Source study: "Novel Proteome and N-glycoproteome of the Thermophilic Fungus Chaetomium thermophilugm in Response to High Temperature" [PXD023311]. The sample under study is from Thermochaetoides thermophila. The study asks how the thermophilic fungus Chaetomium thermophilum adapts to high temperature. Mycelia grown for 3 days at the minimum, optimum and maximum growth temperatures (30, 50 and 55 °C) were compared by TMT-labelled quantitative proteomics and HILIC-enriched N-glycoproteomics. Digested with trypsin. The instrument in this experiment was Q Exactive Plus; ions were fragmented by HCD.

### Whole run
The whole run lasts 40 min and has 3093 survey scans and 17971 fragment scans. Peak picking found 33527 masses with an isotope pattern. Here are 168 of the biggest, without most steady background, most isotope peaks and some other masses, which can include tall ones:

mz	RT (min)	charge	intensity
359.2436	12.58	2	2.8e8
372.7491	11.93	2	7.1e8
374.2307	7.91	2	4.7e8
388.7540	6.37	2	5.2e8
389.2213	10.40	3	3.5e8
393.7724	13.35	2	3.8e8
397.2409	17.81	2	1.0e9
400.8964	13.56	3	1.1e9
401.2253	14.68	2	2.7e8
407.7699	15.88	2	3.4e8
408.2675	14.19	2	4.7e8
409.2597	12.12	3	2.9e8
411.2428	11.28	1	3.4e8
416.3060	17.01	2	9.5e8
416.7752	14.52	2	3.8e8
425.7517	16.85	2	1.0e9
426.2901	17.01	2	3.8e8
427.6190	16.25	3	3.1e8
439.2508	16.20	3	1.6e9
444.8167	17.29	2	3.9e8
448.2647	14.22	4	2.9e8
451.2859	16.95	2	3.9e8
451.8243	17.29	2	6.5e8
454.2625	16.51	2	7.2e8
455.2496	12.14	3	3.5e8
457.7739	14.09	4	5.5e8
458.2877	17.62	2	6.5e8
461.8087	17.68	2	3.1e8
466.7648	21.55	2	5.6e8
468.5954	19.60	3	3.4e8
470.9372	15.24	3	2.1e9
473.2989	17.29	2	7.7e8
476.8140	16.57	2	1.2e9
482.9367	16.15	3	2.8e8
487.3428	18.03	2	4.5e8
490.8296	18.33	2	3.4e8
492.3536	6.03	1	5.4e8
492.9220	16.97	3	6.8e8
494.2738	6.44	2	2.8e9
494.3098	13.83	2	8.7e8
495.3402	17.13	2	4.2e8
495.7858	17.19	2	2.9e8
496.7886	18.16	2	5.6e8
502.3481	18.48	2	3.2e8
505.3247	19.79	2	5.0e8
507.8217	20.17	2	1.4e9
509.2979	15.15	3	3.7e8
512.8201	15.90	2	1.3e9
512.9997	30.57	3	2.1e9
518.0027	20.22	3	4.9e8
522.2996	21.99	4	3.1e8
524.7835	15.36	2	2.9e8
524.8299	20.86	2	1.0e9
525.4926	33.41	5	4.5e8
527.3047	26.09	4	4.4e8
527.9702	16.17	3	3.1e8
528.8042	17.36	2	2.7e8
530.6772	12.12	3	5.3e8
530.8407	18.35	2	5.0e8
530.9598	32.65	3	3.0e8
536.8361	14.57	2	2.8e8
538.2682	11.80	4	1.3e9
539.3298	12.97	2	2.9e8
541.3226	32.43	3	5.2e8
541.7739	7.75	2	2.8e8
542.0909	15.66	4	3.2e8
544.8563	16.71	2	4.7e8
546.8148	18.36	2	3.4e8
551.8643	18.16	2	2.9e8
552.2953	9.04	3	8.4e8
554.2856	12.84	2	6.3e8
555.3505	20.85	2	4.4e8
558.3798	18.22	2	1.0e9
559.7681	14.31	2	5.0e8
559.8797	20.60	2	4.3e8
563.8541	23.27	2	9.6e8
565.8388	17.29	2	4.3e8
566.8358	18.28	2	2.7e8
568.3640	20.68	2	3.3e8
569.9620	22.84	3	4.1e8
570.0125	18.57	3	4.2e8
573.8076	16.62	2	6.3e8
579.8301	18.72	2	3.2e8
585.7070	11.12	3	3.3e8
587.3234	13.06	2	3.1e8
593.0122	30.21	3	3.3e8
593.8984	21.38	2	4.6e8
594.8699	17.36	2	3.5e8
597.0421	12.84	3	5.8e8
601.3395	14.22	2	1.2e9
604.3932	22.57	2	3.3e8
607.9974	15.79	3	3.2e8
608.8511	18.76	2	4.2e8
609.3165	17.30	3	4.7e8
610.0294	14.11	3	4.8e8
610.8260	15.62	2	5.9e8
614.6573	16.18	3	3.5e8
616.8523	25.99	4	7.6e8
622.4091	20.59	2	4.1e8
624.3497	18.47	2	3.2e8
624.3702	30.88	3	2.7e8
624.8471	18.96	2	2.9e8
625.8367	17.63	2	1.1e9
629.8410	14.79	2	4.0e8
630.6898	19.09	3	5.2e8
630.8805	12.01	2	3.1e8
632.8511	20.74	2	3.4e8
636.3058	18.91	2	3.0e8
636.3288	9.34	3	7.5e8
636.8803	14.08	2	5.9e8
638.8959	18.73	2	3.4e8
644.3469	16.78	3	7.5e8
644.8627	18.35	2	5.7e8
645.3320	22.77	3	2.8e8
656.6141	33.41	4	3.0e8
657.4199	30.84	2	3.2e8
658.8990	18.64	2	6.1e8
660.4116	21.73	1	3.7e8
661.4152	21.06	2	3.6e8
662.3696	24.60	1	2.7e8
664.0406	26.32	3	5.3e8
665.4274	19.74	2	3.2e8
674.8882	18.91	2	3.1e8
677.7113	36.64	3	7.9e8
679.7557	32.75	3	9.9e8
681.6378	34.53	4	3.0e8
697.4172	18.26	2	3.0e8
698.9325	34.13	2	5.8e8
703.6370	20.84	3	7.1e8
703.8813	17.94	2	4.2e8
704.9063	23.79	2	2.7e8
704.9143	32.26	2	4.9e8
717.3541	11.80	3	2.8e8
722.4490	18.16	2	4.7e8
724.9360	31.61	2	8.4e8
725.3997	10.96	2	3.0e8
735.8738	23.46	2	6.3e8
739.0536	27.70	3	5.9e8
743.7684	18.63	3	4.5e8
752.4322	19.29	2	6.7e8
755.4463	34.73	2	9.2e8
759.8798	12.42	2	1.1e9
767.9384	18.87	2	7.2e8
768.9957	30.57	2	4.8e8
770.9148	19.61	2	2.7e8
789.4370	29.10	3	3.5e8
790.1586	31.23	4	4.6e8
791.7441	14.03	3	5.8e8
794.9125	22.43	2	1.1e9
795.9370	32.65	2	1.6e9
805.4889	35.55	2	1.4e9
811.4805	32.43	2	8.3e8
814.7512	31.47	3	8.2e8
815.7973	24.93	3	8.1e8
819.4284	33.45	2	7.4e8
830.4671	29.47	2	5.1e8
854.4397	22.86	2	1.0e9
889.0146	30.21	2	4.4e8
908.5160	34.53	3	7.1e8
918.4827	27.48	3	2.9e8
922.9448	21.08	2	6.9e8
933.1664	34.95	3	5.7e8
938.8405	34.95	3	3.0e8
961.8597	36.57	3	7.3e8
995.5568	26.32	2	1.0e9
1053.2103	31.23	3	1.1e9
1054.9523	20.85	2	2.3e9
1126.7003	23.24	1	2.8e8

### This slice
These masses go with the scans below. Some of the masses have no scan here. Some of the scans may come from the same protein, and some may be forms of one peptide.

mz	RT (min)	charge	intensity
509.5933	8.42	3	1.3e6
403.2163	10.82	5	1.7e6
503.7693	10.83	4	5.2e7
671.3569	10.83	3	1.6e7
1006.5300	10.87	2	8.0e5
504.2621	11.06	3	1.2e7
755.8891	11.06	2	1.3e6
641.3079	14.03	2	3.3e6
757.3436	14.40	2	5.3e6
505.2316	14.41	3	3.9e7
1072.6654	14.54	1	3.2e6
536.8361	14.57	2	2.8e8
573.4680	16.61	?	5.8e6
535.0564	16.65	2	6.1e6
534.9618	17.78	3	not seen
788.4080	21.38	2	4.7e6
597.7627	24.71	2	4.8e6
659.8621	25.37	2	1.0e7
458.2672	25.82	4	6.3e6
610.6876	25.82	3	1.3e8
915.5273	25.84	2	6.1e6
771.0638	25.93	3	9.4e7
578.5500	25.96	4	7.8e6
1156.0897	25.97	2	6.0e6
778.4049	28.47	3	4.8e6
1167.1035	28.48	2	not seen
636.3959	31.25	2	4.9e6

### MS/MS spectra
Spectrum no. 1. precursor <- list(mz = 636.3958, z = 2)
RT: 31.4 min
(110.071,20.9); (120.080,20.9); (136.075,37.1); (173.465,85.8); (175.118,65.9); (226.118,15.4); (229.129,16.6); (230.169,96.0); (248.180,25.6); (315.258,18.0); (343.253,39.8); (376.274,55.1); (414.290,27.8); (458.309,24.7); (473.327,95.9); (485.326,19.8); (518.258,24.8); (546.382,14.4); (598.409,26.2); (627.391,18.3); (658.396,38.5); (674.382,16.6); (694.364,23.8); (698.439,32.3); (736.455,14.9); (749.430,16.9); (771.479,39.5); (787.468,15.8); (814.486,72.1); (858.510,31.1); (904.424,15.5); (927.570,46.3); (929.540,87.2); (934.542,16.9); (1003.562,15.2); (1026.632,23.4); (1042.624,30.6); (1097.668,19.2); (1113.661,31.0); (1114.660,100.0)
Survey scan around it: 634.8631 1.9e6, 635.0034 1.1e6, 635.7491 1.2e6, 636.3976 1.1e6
First choice: (+229.16)-LAALSELVAR
Match confidence: almost certain, 99%
From: GTPase-activating protein (GAP)-like protein (CTHT_0073150, G0SHS0, Chaetomium thermophilum)
Labelled peaks: 175.118 = y1, 229.129 = y2-17, 230.169 = intact tag, 315.258 = a1, 343.253 = b1, 414.290 = b2, 458.309 = y4, 485.326 = b3, 598.409 = b4, 627.391 = prec-18^2, 674.382 = y6, 787.468 = y7, 814.486 = b6, 858.510 = y8, 927.570 = b7, 929.540 = y9, 1026.632 = b8, 1097.668 = b9

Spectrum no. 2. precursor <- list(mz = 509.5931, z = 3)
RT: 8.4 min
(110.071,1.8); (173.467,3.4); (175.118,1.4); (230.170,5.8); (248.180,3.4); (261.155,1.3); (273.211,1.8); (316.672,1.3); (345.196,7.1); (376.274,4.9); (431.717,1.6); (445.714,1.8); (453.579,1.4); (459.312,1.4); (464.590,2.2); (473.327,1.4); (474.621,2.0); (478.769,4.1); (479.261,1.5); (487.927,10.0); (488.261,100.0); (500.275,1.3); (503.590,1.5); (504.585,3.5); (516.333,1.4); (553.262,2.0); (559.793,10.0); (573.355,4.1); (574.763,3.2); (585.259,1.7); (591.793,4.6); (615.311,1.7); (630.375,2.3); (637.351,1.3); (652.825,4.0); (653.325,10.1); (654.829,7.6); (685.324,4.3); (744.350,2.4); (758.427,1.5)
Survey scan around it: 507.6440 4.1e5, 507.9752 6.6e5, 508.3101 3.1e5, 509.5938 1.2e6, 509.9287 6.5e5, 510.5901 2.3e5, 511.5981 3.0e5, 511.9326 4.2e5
First choice: (+229.16)-DMREEGGM(+15.99)K(+229.16)
Match confidence: highly likely, 90%
From: Glutamine synthetase (CTHT_0062540, G0SE59, Chaetomium thermophilum)
Labelled peaks: 230.170 = intact tag, 316.672 = b3^2, 345.196 = b1, 376.274 = y1, 445.714 = b5^2, 459.312 = y2-64, 488.261 = prec-64^3, 503.590 = prec-18^3, 516.333 = y3-64, 559.793 = y8-64^2, 573.355 = y4-64, 591.793 = y8^2, 615.311 = b3-17, 637.351 = y4, 744.350 = b4-17

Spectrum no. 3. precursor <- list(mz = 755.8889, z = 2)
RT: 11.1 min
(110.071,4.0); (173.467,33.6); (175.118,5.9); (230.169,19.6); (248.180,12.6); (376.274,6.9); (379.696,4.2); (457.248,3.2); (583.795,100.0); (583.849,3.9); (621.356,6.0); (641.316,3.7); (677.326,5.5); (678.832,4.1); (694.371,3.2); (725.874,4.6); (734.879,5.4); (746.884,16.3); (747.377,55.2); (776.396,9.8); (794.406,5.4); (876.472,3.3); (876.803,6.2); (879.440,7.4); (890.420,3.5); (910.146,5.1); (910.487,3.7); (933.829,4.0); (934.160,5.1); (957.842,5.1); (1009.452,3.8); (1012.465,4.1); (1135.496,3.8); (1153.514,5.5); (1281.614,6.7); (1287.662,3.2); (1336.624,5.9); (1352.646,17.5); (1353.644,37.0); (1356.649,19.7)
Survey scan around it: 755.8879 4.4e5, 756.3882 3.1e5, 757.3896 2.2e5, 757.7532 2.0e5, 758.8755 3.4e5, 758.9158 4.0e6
Relative to scan 2, the neutral mass is about 15.99 Da lighter. The peaks in common include scan 2's y1. Shifted by that mass, divided by the ion's charge: that scan's y4 to 621.356, y8^2 to 583.795.
First choice: (+229.16)-DMREEGGMK(+229.16)
Match confidence: highly likely, 85%
Other contenders: something else [less likely, 15%]
From: Glutamine synthetase (CTHT_0062540, G0SE59, Chaetomium thermophilum)
Labelled peaks: 230.169 = intact tag, 376.274 = y1, 583.795 = y8^2, 621.356 = y4, 746.884 = prec-18^2, 747.377 = prec-17^2, 879.440 = y6, 890.420 = b5, 1135.496 = b8

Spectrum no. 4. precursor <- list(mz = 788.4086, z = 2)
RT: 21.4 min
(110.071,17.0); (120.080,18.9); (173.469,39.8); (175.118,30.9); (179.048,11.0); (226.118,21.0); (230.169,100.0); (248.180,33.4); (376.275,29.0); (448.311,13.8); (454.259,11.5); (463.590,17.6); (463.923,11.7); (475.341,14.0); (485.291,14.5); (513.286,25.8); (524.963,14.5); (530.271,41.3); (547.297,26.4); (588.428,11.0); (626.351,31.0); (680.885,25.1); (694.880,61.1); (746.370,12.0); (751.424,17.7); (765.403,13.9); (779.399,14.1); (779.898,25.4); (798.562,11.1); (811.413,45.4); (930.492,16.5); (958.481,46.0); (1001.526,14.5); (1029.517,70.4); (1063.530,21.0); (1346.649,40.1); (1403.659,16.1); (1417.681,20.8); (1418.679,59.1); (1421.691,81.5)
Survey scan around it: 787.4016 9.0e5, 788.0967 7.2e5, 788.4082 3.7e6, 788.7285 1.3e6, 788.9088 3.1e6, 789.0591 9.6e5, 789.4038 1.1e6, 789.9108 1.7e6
First choice: unknown

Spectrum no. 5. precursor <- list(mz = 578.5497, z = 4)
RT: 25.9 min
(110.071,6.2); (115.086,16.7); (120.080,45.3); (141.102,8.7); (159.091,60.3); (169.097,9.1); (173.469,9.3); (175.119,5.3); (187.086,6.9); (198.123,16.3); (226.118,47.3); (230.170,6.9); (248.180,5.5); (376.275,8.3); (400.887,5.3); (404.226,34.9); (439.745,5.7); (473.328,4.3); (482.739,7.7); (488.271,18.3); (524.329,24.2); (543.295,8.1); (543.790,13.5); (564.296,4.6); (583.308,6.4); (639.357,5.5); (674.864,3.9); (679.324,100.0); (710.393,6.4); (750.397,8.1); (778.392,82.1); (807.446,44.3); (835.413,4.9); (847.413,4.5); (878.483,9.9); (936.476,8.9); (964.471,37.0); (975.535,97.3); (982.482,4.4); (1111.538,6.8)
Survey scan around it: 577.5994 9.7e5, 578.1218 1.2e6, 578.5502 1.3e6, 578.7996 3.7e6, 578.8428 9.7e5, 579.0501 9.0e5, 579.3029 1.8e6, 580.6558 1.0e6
First choice: (+229.16)-GYGGDVWFPQPAPADHVLR
Match confidence: almost certain, 99%
From: Formate dehydrogenase (FDH, G0SGU4, Chaetomium thermophilum)
Labelled peaks: 110.071 = imm H, 120.080 = imm F, 141.102 = int PA-28, 159.091 = imm W, 169.097 = int PA, 175.119 = y1, 198.123 = int PQ-28, 226.118 = int PQ, 230.170 = intact tag, 400.887 = y11^3, 404.226 = y7^2, 439.745 = y8^2, 488.271 = y9^2, 524.329 = y4, 543.295 = y10-18^2, 543.790 = y10-17^2, 564.296 = b4, 639.357 = y5, 679.324 = b5, 710.393 = y6, 750.397 = a6, 778.392 = b6, 807.446 = y7, 878.483 = y8, 936.476 = a7, 964.471 = b7, 975.535 = y9, 1111.538 = b8

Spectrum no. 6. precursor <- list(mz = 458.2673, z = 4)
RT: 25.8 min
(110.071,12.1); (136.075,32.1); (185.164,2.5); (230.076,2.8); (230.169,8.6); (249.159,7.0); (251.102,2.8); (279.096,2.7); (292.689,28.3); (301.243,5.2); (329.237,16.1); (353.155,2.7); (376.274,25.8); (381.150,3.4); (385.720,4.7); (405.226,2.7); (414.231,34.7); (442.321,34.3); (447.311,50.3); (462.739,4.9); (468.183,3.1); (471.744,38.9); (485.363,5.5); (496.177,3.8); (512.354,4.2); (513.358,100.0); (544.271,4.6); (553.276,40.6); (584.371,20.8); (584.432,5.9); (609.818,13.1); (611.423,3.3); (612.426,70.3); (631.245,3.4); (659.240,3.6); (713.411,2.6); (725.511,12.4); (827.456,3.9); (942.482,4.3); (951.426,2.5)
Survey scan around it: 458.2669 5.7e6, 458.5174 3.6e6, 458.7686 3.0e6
First choice: (+229.16)-VLAVLYDGGEHAK(+229.16)
Match confidence: almost certain, 99%
From: Formate dehydrogenase (FDH, G0SGU4, Chaetomium thermophilum)
Labelled peaks: 110.071 = imm H, 136.075 = imm Y, 230.076 = int DGG, 230.169 = intact tag, 251.102 = int YD-28, 279.096 = int YD, 292.689 = y3^2, 301.243 = a1, 329.237 = b1, 376.274 = y1, 381.150 = int GGEH, 385.720 = y5^2, 405.226 = y6-18^2, 414.231 = y6^2, 442.321 = b2, 447.311 = y2, 462.739 = y7-18^2, 471.744 = y7^2, 485.363 = a3, 513.358 = b3, 544.271 = y8-18^2, 553.276 = y8^2, 584.371 = y3, 584.432 = a4, 609.818 = y9^2, 612.426 = b4, 713.411 = y4, 725.511 = b5, 827.456 = y6, 942.482 = y7

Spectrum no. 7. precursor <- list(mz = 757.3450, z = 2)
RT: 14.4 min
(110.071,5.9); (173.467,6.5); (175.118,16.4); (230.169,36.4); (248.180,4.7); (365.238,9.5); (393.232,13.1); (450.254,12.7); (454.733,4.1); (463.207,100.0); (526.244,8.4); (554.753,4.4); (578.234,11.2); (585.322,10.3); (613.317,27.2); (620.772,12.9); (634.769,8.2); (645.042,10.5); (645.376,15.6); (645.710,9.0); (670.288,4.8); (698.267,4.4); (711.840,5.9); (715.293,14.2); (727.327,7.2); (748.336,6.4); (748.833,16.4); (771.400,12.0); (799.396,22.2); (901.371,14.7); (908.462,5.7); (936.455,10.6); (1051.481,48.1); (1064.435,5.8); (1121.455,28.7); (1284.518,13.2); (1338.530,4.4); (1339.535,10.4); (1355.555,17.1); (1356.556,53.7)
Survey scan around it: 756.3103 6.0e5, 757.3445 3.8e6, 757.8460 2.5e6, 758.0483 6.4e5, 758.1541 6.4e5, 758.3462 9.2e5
First choice: (+229.16)-YGYWHDGC(+57.02)AR
Match confidence: almost certain, 99%
From: Carboxylic ester hydrolase (CTHT_0019650, G0S349, Chaetomium thermophilum)
Labelled peaks: 110.071 = imm H, 175.118 = y1, 230.169 = intact tag, 365.238 = a1, 393.232 = b1, 450.254 = b2, 463.207 = y4, 526.244 = b6^2, 554.753 = b7^2, 578.234 = y5, 585.322 = a3, 613.317 = b3, 634.769 = b8^2, 670.288 = b9^2, 698.267 = y6-17, 715.293 = y6, 748.336 = prec-18^2, 748.833 = prec-17^2, 771.400 = a4, 799.396 = b4, 901.371 = y7, 908.462 = a5, 936.455 = b5, 1051.481 = b6, 1064.435 = y8, 1121.455 = y9

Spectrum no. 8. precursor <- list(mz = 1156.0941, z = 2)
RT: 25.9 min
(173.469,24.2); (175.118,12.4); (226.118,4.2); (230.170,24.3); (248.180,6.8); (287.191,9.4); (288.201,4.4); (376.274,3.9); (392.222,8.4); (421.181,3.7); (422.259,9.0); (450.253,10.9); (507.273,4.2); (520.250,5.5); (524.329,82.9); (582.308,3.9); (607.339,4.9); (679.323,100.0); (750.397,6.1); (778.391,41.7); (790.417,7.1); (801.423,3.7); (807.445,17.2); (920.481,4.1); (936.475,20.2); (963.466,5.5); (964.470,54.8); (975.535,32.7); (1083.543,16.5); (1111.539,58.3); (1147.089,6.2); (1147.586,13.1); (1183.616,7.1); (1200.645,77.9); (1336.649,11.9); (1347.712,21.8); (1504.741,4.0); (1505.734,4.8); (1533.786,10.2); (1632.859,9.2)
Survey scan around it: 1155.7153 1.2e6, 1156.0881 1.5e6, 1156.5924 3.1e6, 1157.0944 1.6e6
The same neutral mass as scan 5, at another charge and at about the same time. Shared peaks include scan 5's b5, b6, b7, b8, y1, y4, y7 and y9.
First choice: (+229.16)-GYGGDVWFPQPAPADHVLR
Match confidence: almost certain, 99%
From: Formate dehydrogenase (FDH, G0SGU4, Chaetomium thermophilum)
Labelled peaks: 175.118 = y1, 226.118 = int PQ, 230.170 = intact tag, 287.191 = b1, 288.201 = y2, 421.181 = int PADH, 422.259 = a2, 450.253 = b2, 507.273 = b3, 520.250 = int PADHV, 524.329 = y4, 679.323 = b5, 750.397 = a6, 778.391 = b6, 790.417 = y7-17, 807.445 = y7, 936.475 = a7, 964.470 = b7, 975.535 = y9, 1083.543 = a8, 1111.539 = b8, 1147.089 = prec-18^2, 1147.586 = prec-17^2, 1183.616 = y11-17, 1200.645 = y11, 1336.649 = b10, 1347.712 = y12, 1504.741 = b12, 1505.734 = b12 13C, 1533.786 = y13, 1632.859 = y14

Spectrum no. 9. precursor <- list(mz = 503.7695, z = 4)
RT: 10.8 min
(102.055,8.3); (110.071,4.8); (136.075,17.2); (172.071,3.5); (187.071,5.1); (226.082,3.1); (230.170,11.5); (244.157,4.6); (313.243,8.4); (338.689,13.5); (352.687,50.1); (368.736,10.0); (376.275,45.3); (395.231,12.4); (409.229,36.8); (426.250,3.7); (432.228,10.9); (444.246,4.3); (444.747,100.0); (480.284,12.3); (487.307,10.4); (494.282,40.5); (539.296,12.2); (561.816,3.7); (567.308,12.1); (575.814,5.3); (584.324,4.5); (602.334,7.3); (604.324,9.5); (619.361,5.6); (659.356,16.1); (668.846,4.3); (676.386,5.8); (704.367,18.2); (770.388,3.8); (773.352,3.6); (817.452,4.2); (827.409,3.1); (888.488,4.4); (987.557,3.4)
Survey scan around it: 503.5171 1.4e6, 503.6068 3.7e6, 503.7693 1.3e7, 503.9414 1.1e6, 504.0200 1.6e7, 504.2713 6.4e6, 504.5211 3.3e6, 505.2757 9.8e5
First choice: (+229.16)-HAEHIAVYGEGNEK(+229.16)
Match confidence: almost certain, 99%
From: Glutamine synthetase (CTHT_0062540, G0SE59, Chaetomium thermophilum)
Labelled peaks: 102.055 = imm E, 110.071 = imm H, 136.075 = imm Y, 172.071 = int GN, 187.071 = int GE, 230.170 = intact tag, 244.157 = y2-18^2, 352.687 = b4^2, 376.275 = y1, 409.229 = b5^2, 444.747 = b6^2, 487.307 = y2-18, 494.282 = b7^2, 567.308 = b3, 575.814 = b8^2, 602.334 = y3-17, 604.324 = b9^2, 619.361 = y3, 659.356 = y4-17, 668.846 = b10^2, 676.386 = y4, 704.367 = b4, 817.452 = b5, 888.488 = b6, 987.557 = b7

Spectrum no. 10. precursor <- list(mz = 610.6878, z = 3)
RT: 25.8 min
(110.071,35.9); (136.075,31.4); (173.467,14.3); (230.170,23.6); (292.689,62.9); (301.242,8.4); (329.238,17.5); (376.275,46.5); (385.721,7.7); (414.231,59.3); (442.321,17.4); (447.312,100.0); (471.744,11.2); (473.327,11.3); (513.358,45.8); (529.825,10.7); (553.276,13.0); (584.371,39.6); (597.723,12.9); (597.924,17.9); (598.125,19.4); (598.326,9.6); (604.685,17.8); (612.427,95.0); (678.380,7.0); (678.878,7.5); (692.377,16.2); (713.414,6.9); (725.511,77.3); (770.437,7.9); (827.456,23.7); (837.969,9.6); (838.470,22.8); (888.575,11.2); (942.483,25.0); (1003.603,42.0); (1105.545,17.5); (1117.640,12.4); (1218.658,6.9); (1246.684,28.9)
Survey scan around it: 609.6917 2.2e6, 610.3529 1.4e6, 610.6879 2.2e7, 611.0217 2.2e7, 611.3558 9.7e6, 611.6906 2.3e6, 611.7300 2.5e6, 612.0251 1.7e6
The same neutral mass as scan 6, in a different charge state and at about the same time. The peaks in common include scan 6's y3^2, y4, y5^2, y6, y6^2, y7, y7^2 and y8^2.
First choice: (+229.16)-VLAVLYDGGEHAK(+229.16)
Match confidence: almost certain, 99%
From: Formate dehydrogenase (FDH, G0SGU4, Chaetomium thermophilum)
Labelled peaks: 110.071 = imm H, 136.075 = imm Y, 230.170 = intact tag, 292.689 = y3^2, 301.242 = a1, 329.238 = b1, 376.275 = y1, 385.721 = y5^2, 414.231 = y6^2, 442.321 = b2, 447.312 = y2, 471.744 = y7^2, 513.358 = b3, 553.276 = y8^2, 584.371 = y3, 604.685 = prec-18^3, 612.427 = b4, 692.377 = b11^2, 713.414 = y4, 725.511 = b5, 770.437 = y5, 827.456 = y6, 888.575 = b6, 942.483 = y7, 1003.603 = b7, 1105.545 = y8, 1117.640 = b9, 1246.684 = b10

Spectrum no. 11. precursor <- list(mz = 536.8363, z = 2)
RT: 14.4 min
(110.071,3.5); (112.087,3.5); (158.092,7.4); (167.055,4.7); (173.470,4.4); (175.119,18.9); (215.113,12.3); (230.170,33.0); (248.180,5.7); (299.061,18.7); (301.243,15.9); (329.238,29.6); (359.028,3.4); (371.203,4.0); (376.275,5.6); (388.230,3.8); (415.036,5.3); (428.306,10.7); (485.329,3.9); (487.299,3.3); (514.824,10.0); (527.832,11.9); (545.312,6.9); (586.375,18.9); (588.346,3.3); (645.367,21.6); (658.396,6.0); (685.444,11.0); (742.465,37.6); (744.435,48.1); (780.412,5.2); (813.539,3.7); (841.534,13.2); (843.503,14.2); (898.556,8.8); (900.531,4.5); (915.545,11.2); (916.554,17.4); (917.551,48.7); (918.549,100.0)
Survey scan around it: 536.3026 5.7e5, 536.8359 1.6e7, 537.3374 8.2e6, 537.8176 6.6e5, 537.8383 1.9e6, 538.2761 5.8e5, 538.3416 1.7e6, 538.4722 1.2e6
First choice: (+229.16)-VVGTVGVGR
Match confidence: almost certain, 99%
From: Formate dehydrogenase (FDH, G0SGU4, Chaetomium thermophilum)
Labelled peaks: 112.087 = imm R-17, 158.092 = y1-17, 175.119 = y1, 215.113 = y2-17, 230.170 = intact tag, 301.243 = a1, 329.238 = b1, 371.203 = y4-17, 388.230 = y4, 428.306 = b2, 485.329 = b3, 487.299 = y5, 527.832 = prec-18^2, 586.375 = b4, 588.346 = y6, 645.367 = y7, 685.444 = b5, 742.465 = b6, 744.435 = y8, 813.539 = a7, 841.534 = b7, 898.556 = b8

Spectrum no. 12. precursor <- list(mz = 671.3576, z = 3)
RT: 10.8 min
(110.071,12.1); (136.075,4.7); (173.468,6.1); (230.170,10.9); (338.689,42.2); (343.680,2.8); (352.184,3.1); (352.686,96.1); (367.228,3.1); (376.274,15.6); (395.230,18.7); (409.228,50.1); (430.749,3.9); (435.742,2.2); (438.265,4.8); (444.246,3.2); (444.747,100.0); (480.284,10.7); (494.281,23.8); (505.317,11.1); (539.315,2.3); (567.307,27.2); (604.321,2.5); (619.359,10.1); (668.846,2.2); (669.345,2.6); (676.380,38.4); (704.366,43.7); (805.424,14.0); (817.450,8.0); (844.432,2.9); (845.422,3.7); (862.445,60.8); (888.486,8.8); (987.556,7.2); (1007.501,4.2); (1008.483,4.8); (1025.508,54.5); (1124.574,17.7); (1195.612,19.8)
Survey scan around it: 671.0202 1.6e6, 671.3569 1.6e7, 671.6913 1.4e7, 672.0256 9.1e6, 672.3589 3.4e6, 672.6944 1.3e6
Same neutral mass as scan 9, at another charge and at about the same time. Recurring here: that scan's b6^2, b7, b7^2, b9^2, b10^2, y1, y3 and y4.
First choice: (+229.16)-HAEHIAVYGEGNEK(+229.16)
Match confidence: almost certain, 99%
From: Glutamine synthetase (CTHT_0062540, G0SE59, Chaetomium thermophilum)
Labelled peaks: 110.071 = imm H, 136.075 = imm Y, 230.170 = intact tag, 343.680 = b4-18^2, 352.686 = b4^2, 367.228 = b1, 376.274 = y1, 409.228 = b5^2, 435.742 = b6-18^2, 438.265 = b2, 444.747 = b6^2, 494.281 = b7^2, 505.317 = y2, 539.315 = a3, 567.307 = b3, 604.321 = b9^2, 619.359 = y3, 668.846 = b10^2, 669.345 = b10^2 13C, 676.380 = y4, 704.366 = b4, 805.424 = y5, 817.450 = b5, 844.432 = y6-18, 845.422 = y6-17, 862.445 = y6, 888.486 = b6, 987.556 = b7, 1007.501 = y7-18, 1008.483 = y7-17, 1025.508 = y7, 1124.574 = y8, 1195.612 = y9

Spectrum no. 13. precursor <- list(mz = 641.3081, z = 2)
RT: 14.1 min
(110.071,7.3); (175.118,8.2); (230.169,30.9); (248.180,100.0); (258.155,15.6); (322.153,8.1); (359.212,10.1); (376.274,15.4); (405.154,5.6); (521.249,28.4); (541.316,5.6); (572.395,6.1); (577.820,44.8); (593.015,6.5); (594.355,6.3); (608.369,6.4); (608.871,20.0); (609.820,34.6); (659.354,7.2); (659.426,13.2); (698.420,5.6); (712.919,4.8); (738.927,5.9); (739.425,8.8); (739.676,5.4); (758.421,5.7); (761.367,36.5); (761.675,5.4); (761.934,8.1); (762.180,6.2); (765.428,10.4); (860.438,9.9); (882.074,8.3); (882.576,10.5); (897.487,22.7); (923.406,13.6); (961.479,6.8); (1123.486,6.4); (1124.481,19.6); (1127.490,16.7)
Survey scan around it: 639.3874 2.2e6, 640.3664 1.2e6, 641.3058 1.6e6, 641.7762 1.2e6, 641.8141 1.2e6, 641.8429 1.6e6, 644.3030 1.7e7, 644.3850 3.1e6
First choice: (+229.16)-EGMVDVC(+57.02)SR
Match confidence: almost certain, 99%
From: Alpha-acetolactate decarboxylase (CTHT_0019020, G0S2Z2, Chaetomium thermophilum)
Labelled peaks: 175.118 = y1, 230.169 = intact tag, 359.212 = b1, 405.154 = y3-17, 521.249 = y4, 761.367 = b5, 860.438 = b6, 923.406 = y8

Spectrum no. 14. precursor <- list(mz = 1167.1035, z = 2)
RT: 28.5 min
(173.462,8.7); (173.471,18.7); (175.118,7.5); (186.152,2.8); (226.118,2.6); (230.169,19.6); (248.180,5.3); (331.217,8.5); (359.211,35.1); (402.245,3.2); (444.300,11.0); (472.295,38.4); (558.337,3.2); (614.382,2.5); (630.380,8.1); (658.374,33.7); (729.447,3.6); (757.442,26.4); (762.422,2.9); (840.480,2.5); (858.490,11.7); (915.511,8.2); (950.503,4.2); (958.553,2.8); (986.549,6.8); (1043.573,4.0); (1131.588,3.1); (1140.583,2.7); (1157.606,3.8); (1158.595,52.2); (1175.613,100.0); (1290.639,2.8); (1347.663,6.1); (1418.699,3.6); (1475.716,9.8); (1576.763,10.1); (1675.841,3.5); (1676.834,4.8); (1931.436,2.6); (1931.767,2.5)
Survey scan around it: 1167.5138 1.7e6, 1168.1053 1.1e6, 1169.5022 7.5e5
First choice: (+229.16)-EIWVTGAGDPQSTGFGVAGVR
Match confidence: almost certain, 99%
From: EngB-type G domain-containing protein (CTHT_0043600, G0S8V9, Chaetomium thermophilum)
Labelled peaks: 175.118 = y1, 226.118 = int PQ, 230.169 = intact tag, 331.217 = a1, 359.211 = b1, 402.245 = y4, 444.300 = a2, 472.295 = b2, 558.337 = y6, 630.380 = a3, 658.374 = b3, 729.447 = a4, 757.442 = b4, 762.422 = y8, 840.480 = b5-18, 858.490 = b5, 915.511 = b6, 950.503 = y10, 958.553 = a7, 986.549 = b7, 1043.573 = b8, 1140.583 = b9-18, 1157.606 = y12-18, 1158.595 = b9, 1175.613 = y12, 1290.639 = y13, 1347.663 = y14, 1418.699 = y15, 1475.716 = y16, 1576.763 = y17, 1675.841 = y18, 1676.834 = y18 13C

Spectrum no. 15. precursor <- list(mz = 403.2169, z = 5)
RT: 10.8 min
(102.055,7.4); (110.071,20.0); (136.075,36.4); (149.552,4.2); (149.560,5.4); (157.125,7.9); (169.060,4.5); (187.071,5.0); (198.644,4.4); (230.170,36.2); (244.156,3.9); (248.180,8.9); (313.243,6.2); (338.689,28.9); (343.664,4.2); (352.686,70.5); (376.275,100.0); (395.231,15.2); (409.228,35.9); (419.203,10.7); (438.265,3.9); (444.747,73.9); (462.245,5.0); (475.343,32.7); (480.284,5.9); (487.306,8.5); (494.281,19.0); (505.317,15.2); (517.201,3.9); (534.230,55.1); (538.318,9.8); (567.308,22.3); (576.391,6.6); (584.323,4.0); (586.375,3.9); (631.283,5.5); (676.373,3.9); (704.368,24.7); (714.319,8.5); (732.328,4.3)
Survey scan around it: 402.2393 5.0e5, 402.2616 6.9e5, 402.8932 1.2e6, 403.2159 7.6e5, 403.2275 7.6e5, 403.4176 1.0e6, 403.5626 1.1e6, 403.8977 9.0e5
The same neutral mass as scan 9, in a different charge state and at about the same time. Shared peaks include scan 9's b3, b4, b4^2, b5^2, b6^2, b7^2 and y1.
First choice: (+229.16)-HAEHIAVYGEGNEK(+229.16)
Match confidence: almost certain, 99%
From: Glutamine synthetase (CTHT_0062540, G0SE59, Chaetomium thermophilum)
Labelled peaks: 102.055 = imm E, 110.071 = imm H, 136.075 = imm Y, 169.060 = int GE-18, 187.071 = int GE, 230.170 = intact tag, 244.156 = y2-18^2, 352.686 = b4^2, 376.275 = y1, 409.228 = b5^2, 438.265 = b2, 444.747 = b6^2, 487.306 = y2-18, 494.281 = b7^2, 505.317 = y2, 567.308 = b3, 676.373 = a4, 704.368 = b4

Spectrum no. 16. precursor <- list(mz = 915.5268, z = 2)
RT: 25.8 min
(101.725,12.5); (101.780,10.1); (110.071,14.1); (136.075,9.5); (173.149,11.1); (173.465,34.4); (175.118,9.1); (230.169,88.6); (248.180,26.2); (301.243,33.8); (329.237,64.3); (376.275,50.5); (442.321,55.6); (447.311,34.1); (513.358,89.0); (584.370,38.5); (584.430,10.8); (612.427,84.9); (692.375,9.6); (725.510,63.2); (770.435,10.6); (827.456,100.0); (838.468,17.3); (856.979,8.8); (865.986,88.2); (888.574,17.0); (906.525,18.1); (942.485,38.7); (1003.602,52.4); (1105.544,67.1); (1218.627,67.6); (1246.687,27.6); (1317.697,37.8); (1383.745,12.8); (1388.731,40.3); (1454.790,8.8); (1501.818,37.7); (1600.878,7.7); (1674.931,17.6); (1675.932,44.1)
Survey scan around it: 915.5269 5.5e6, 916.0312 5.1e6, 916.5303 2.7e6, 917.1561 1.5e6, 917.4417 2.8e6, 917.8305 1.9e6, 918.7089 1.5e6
The same neutral mass as scan 6, in a different charge state and at about the same time. Shared peaks include that scan's b3, b4, b5, y1, y2, y3, y6 and y7.
First choice: (+229.16)-VLAVLYDGGEHAK(+229.16)
Match confidence: almost certain, 99%
From: Formate dehydrogenase (FDH, G0SGU4, Chaetomium thermophilum)
Labelled peaks: 110.071 = imm H, 136.075 = imm Y, 230.169 = intact tag, 301.243 = a1, 329.237 = b1, 376.275 = y1, 442.321 = b2, 447.311 = y2, 513.358 = b3, 584.370 = y3, 584.430 = a4, 612.427 = b4, 692.375 = b11^2, 725.510 = b5, 770.435 = y5, 827.456 = y6, 888.574 = b6, 906.525 = prec-18^2, 942.485 = y7, 1003.602 = b7, 1105.544 = y8, 1218.627 = y9, 1246.687 = b10, 1317.697 = y10, 1383.745 = b11, 1388.731 = y11, 1454.790 = b12, 1501.818 = y12

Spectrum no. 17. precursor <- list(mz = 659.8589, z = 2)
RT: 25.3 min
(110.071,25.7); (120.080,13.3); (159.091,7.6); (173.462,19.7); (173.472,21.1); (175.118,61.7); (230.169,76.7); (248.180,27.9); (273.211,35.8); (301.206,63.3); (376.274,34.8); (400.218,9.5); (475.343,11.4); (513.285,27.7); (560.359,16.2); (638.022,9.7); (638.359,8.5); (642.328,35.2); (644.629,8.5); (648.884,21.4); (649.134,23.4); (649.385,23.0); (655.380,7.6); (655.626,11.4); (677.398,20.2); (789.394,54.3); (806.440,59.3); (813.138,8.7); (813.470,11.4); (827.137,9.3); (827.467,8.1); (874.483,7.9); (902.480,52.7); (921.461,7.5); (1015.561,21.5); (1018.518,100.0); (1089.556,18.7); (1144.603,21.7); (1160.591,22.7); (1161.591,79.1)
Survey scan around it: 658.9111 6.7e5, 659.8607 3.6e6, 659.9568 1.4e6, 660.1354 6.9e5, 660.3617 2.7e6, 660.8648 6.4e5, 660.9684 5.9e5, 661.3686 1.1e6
First choice: (+229.16)-APDEFLLER
Match confidence: highly likely, 90%
From: SH3 domain-containing protein (CTHT_0034660, G0S6E8, Chaetomium thermophilum)
Labelled peaks: 120.080 = imm F, 175.118 = y1, 230.169 = intact tag, 273.211 = a1, 301.206 = b1, 400.218 = y3-17, 513.285 = b3, 642.328 = b4, 677.398 = y5, 789.394 = b5, 806.440 = y6, 874.483 = a6, 902.480 = b6, 921.461 = y7, 1015.561 = b7, 1018.518 = y8, 1144.603 = b8

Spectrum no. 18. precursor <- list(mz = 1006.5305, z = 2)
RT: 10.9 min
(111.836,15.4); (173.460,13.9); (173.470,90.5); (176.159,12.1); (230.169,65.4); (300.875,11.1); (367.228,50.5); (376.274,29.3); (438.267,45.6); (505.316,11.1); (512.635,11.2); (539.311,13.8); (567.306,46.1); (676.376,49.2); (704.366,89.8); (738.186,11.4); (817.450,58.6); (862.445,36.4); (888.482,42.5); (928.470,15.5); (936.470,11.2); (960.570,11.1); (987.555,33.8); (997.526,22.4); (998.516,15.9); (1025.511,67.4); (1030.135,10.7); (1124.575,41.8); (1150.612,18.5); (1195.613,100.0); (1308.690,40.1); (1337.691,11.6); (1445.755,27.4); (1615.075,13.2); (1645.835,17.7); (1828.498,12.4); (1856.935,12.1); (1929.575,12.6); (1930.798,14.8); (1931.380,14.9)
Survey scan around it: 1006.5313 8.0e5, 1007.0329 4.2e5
Same neutral mass as scan 15, in a different charge state and at about the same time. Recurring here: that scan's b2, b3, b4, y1 and y2.
First choice: (+229.16)-HAEHIAVYGEGNEK(+229.16)
Match confidence: almost certain, 99%
From: Glutamine synthetase (CTHT_0062540, G0SE59, Chaetomium thermophilum)
Labelled peaks: 230.169 = intact tag, 367.228 = b1, 376.274 = y1, 438.267 = b2, 505.316 = y2, 539.311 = a3, 567.306 = b3, 676.376 = y4, 704.366 = b4, 817.450 = b5, 862.445 = y6, 888.482 = b6, 987.555 = b7, 997.526 = prec-18^2, 1025.511 = y7, 1124.575 = y8, 1150.612 = b8, 1195.613 = y9, 1308.690 = y10, 1445.755 = y11, 1645.835 = y13

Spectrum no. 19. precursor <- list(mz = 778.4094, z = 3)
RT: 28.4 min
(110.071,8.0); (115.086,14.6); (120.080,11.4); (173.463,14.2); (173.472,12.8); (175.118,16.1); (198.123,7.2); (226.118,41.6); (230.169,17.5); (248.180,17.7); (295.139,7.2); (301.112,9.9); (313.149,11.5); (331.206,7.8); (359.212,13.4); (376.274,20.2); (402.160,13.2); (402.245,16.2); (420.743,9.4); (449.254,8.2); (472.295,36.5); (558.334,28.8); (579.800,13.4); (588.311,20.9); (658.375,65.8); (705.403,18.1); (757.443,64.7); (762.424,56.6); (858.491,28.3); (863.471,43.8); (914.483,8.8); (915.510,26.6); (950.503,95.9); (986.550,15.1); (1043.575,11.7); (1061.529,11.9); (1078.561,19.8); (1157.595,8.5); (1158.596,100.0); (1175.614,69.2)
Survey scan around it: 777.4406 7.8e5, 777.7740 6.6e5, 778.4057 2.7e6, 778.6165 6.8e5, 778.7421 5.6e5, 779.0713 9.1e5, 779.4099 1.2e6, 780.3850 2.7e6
The same neutral mass as scan 14, in a different charge state and at about the same time. The peaks in common include that scan's b8, b9, y1, y4, y6, y8, y10 and y12.
First choice: (+229.16)-EIWVTGAGDPQSTGFGVAGVR
Match confidence: almost certain, 99%
From: EngB-type G domain-containing protein (CTHT_0043600, G0S8V9, Chaetomium thermophilum)
Labelled peaks: 120.080 = imm F, 175.118 = y1, 198.123 = int PQ-28, 226.118 = int PQ, 230.169 = intact tag, 295.139 = int PQS-18, 301.112 = int GAGD, 313.149 = int PQS, 331.206 = y3, 359.212 = b1, 402.245 = y4, 472.295 = b2, 558.334 = y6, 579.800 = y12-17^2, 588.311 = y12^2, 658.375 = b3, 705.403 = y7, 757.443 = b4, 762.424 = y8, 858.491 = b5, 863.471 = y9, 915.510 = b6, 950.503 = y10, 986.550 = b7, 1043.575 = b8, 1061.529 = y11-17, 1078.561 = y11, 1157.595 = y12-18, 1158.596 = b9, 1175.614 = y12

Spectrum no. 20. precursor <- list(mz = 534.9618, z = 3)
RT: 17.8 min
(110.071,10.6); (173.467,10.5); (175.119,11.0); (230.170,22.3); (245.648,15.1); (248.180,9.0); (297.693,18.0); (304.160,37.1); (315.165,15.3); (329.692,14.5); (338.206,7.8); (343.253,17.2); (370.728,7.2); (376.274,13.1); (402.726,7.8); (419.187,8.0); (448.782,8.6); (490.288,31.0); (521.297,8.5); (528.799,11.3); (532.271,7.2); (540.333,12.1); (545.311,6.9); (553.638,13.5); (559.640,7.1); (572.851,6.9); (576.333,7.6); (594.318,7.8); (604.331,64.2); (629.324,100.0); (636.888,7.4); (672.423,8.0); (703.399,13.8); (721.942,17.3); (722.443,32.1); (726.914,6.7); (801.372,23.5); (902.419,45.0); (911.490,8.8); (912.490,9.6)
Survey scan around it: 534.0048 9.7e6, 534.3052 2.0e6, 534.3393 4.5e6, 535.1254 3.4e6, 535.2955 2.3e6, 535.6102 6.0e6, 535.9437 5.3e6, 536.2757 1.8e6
First choice: unidentified
Seems to contain ions of: (+229.16)-IM(+15.99)NVTGDPIDER (3+), giving 175.119 = y1, 304.160 = y2, 419.187 = y3, 490.288 = b2, 532.271 = y4, 604.331 = b3, 629.324 = y5, 703.399 = b4, 801.372 = y7, 902.419 = y8

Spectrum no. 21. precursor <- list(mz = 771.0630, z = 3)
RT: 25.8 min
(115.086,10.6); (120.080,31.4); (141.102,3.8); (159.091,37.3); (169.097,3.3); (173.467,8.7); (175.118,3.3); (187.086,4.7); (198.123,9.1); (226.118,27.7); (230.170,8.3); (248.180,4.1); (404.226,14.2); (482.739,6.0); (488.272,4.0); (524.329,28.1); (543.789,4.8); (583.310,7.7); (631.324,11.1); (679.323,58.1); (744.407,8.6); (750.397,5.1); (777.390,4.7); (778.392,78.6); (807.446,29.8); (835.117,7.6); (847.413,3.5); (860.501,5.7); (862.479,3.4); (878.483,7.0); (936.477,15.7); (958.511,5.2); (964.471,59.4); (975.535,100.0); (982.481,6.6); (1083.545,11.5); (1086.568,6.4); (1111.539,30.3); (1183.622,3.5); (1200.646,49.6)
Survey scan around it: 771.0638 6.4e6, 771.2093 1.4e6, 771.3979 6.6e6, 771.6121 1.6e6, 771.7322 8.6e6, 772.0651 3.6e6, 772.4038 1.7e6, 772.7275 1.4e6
Same neutral mass as scan 5, in a different charge state and at about the same time. Shared peaks include that scan's b8, y1, y4, y7, y7^2, y8, y9 and y9^2.
First choice: (+229.16)-GYGGDVWFPQPAPADHVLR
Match confidence: almost certain, 99%
From: Formate dehydrogenase (FDH, G0SGU4, Chaetomium thermophilum)
Labelled peaks: 120.080 = imm F, 141.102 = int PA-28, 159.091 = imm W, 169.097 = int PA, 175.118 = y1, 198.123 = int PQ-28, 226.118 = int PQ, 230.170 = intact tag, 404.226 = y7^2, 488.272 = y9^2, 524.329 = y4, 543.789 = y10-17^2, 679.323 = b5, 750.397 = a6, 778.392 = b6, 807.446 = y7, 878.483 = y8, 936.477 = a7, 958.511 = y9-17, 964.471 = b7, 975.535 = y9, 1083.545 = a8, 1086.568 = y10-17, 1111.539 = b8, 1183.622 = y11-17, 1200.646 = y11

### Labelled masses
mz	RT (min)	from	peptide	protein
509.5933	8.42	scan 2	(+229.16)-DMREEGGM(+15.99)K(+229.16)	Glutamine synthetase (G0SE59)
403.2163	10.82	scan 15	(+229.16)-HAEHIAVYGEGNEK(+229.16)	Glutamine synthetase (G0SE59)
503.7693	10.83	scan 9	(+229.16)-HAEHIAVYGEGNEK(+229.16)	Glutamine synthetase (G0SE59)
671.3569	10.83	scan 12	(+229.16)-HAEHIAVYGEGNEK(+229.16)	Glutamine synthetase (G0SE59)
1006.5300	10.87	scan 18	(+229.16)-HAEHIAVYGEGNEK(+229.16)	Glutamine synthetase (G0SE59)
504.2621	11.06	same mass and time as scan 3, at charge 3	(+229.16)-DMREEGGMK(+229.16)	Glutamine synthetase (G0SE59)
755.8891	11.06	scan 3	(+229.16)-DMREEGGMK(+229.16)	Glutamine synthetase (G0SE59)
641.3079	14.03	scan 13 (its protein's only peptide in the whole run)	(+229.16)-EGMVDVC(+57.02)SR	Alpha-acetolactate decarboxylase (G0S2Z2) (rests on one peptide)
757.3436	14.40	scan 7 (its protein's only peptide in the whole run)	(+229.16)-YGYWHDGC(+57.02)AR	Carboxylic ester hydrolase (G0S349) (rests on one peptide)
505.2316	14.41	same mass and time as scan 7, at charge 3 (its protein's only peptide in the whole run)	(+229.16)-YGYWHDGC(+57.02)AR	Carboxylic ester hydrolase (G0S349) (rests on one peptide)
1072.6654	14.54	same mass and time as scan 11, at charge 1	(+229.16)-VVGTVGVGR	FDH
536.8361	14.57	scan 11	(+229.16)-VVGTVGVGR	FDH
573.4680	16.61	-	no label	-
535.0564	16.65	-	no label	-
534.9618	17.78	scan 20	no label	-
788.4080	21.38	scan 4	no label	-
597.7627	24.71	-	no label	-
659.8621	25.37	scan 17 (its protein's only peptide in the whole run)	(+229.16)-APDEFLLER	SH3 domain-containing protein (G0S6E8) (rests on one peptide)
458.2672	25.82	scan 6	(+229.16)-VLAVLYDGGEHAK(+229.16)	FDH
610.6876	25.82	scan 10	(+229.16)-VLAVLYDGGEHAK(+229.16)	FDH
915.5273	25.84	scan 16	(+229.16)-VLAVLYDGGEHAK(+229.16)	FDH
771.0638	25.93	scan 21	(+229.16)-GYGGDVWFPQPAPADHVLR	FDH
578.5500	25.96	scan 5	(+229.16)-GYGGDVWFPQPAPADHVLR	FDH
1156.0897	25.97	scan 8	(+229.16)-GYGGDVWFPQPAPADHVLR	FDH
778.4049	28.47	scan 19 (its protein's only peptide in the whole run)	(+229.16)-EIWVTGAGDPQSTGFGVAGVR	EngB-type G domain-containing protein (G0S8V9) (rests on one peptide)
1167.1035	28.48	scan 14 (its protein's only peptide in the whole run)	(+229.16)-EIWVTGAGDPQSTGFGVAGVR	EngB-type G domain-containing protein (G0S8V9) (rests on one peptide)
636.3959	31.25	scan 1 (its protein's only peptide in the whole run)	(+229.16)-LAALSELVAR	GTPase-activating protein (GAP)-like protein (G0SHS0) (rests on one peptide)

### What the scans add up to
- Scans 2, 3, 9, 12, 15 and 18: 2 peptides of Glutamine synthetase (CTHT_0062540, G0SE59, Chaetomium thermophilum). These scans cover residues 261-269 and 282-295 of its 363 residues.
- Scans 5, 6, 8, 10, 11, 16 and 21: 3 peptides of Formate dehydrogenase (FDH, G0SGU4, Chaetomium thermophilum). These scans cover residues 4-16, 167-175 and 279-297 of its 370 residues.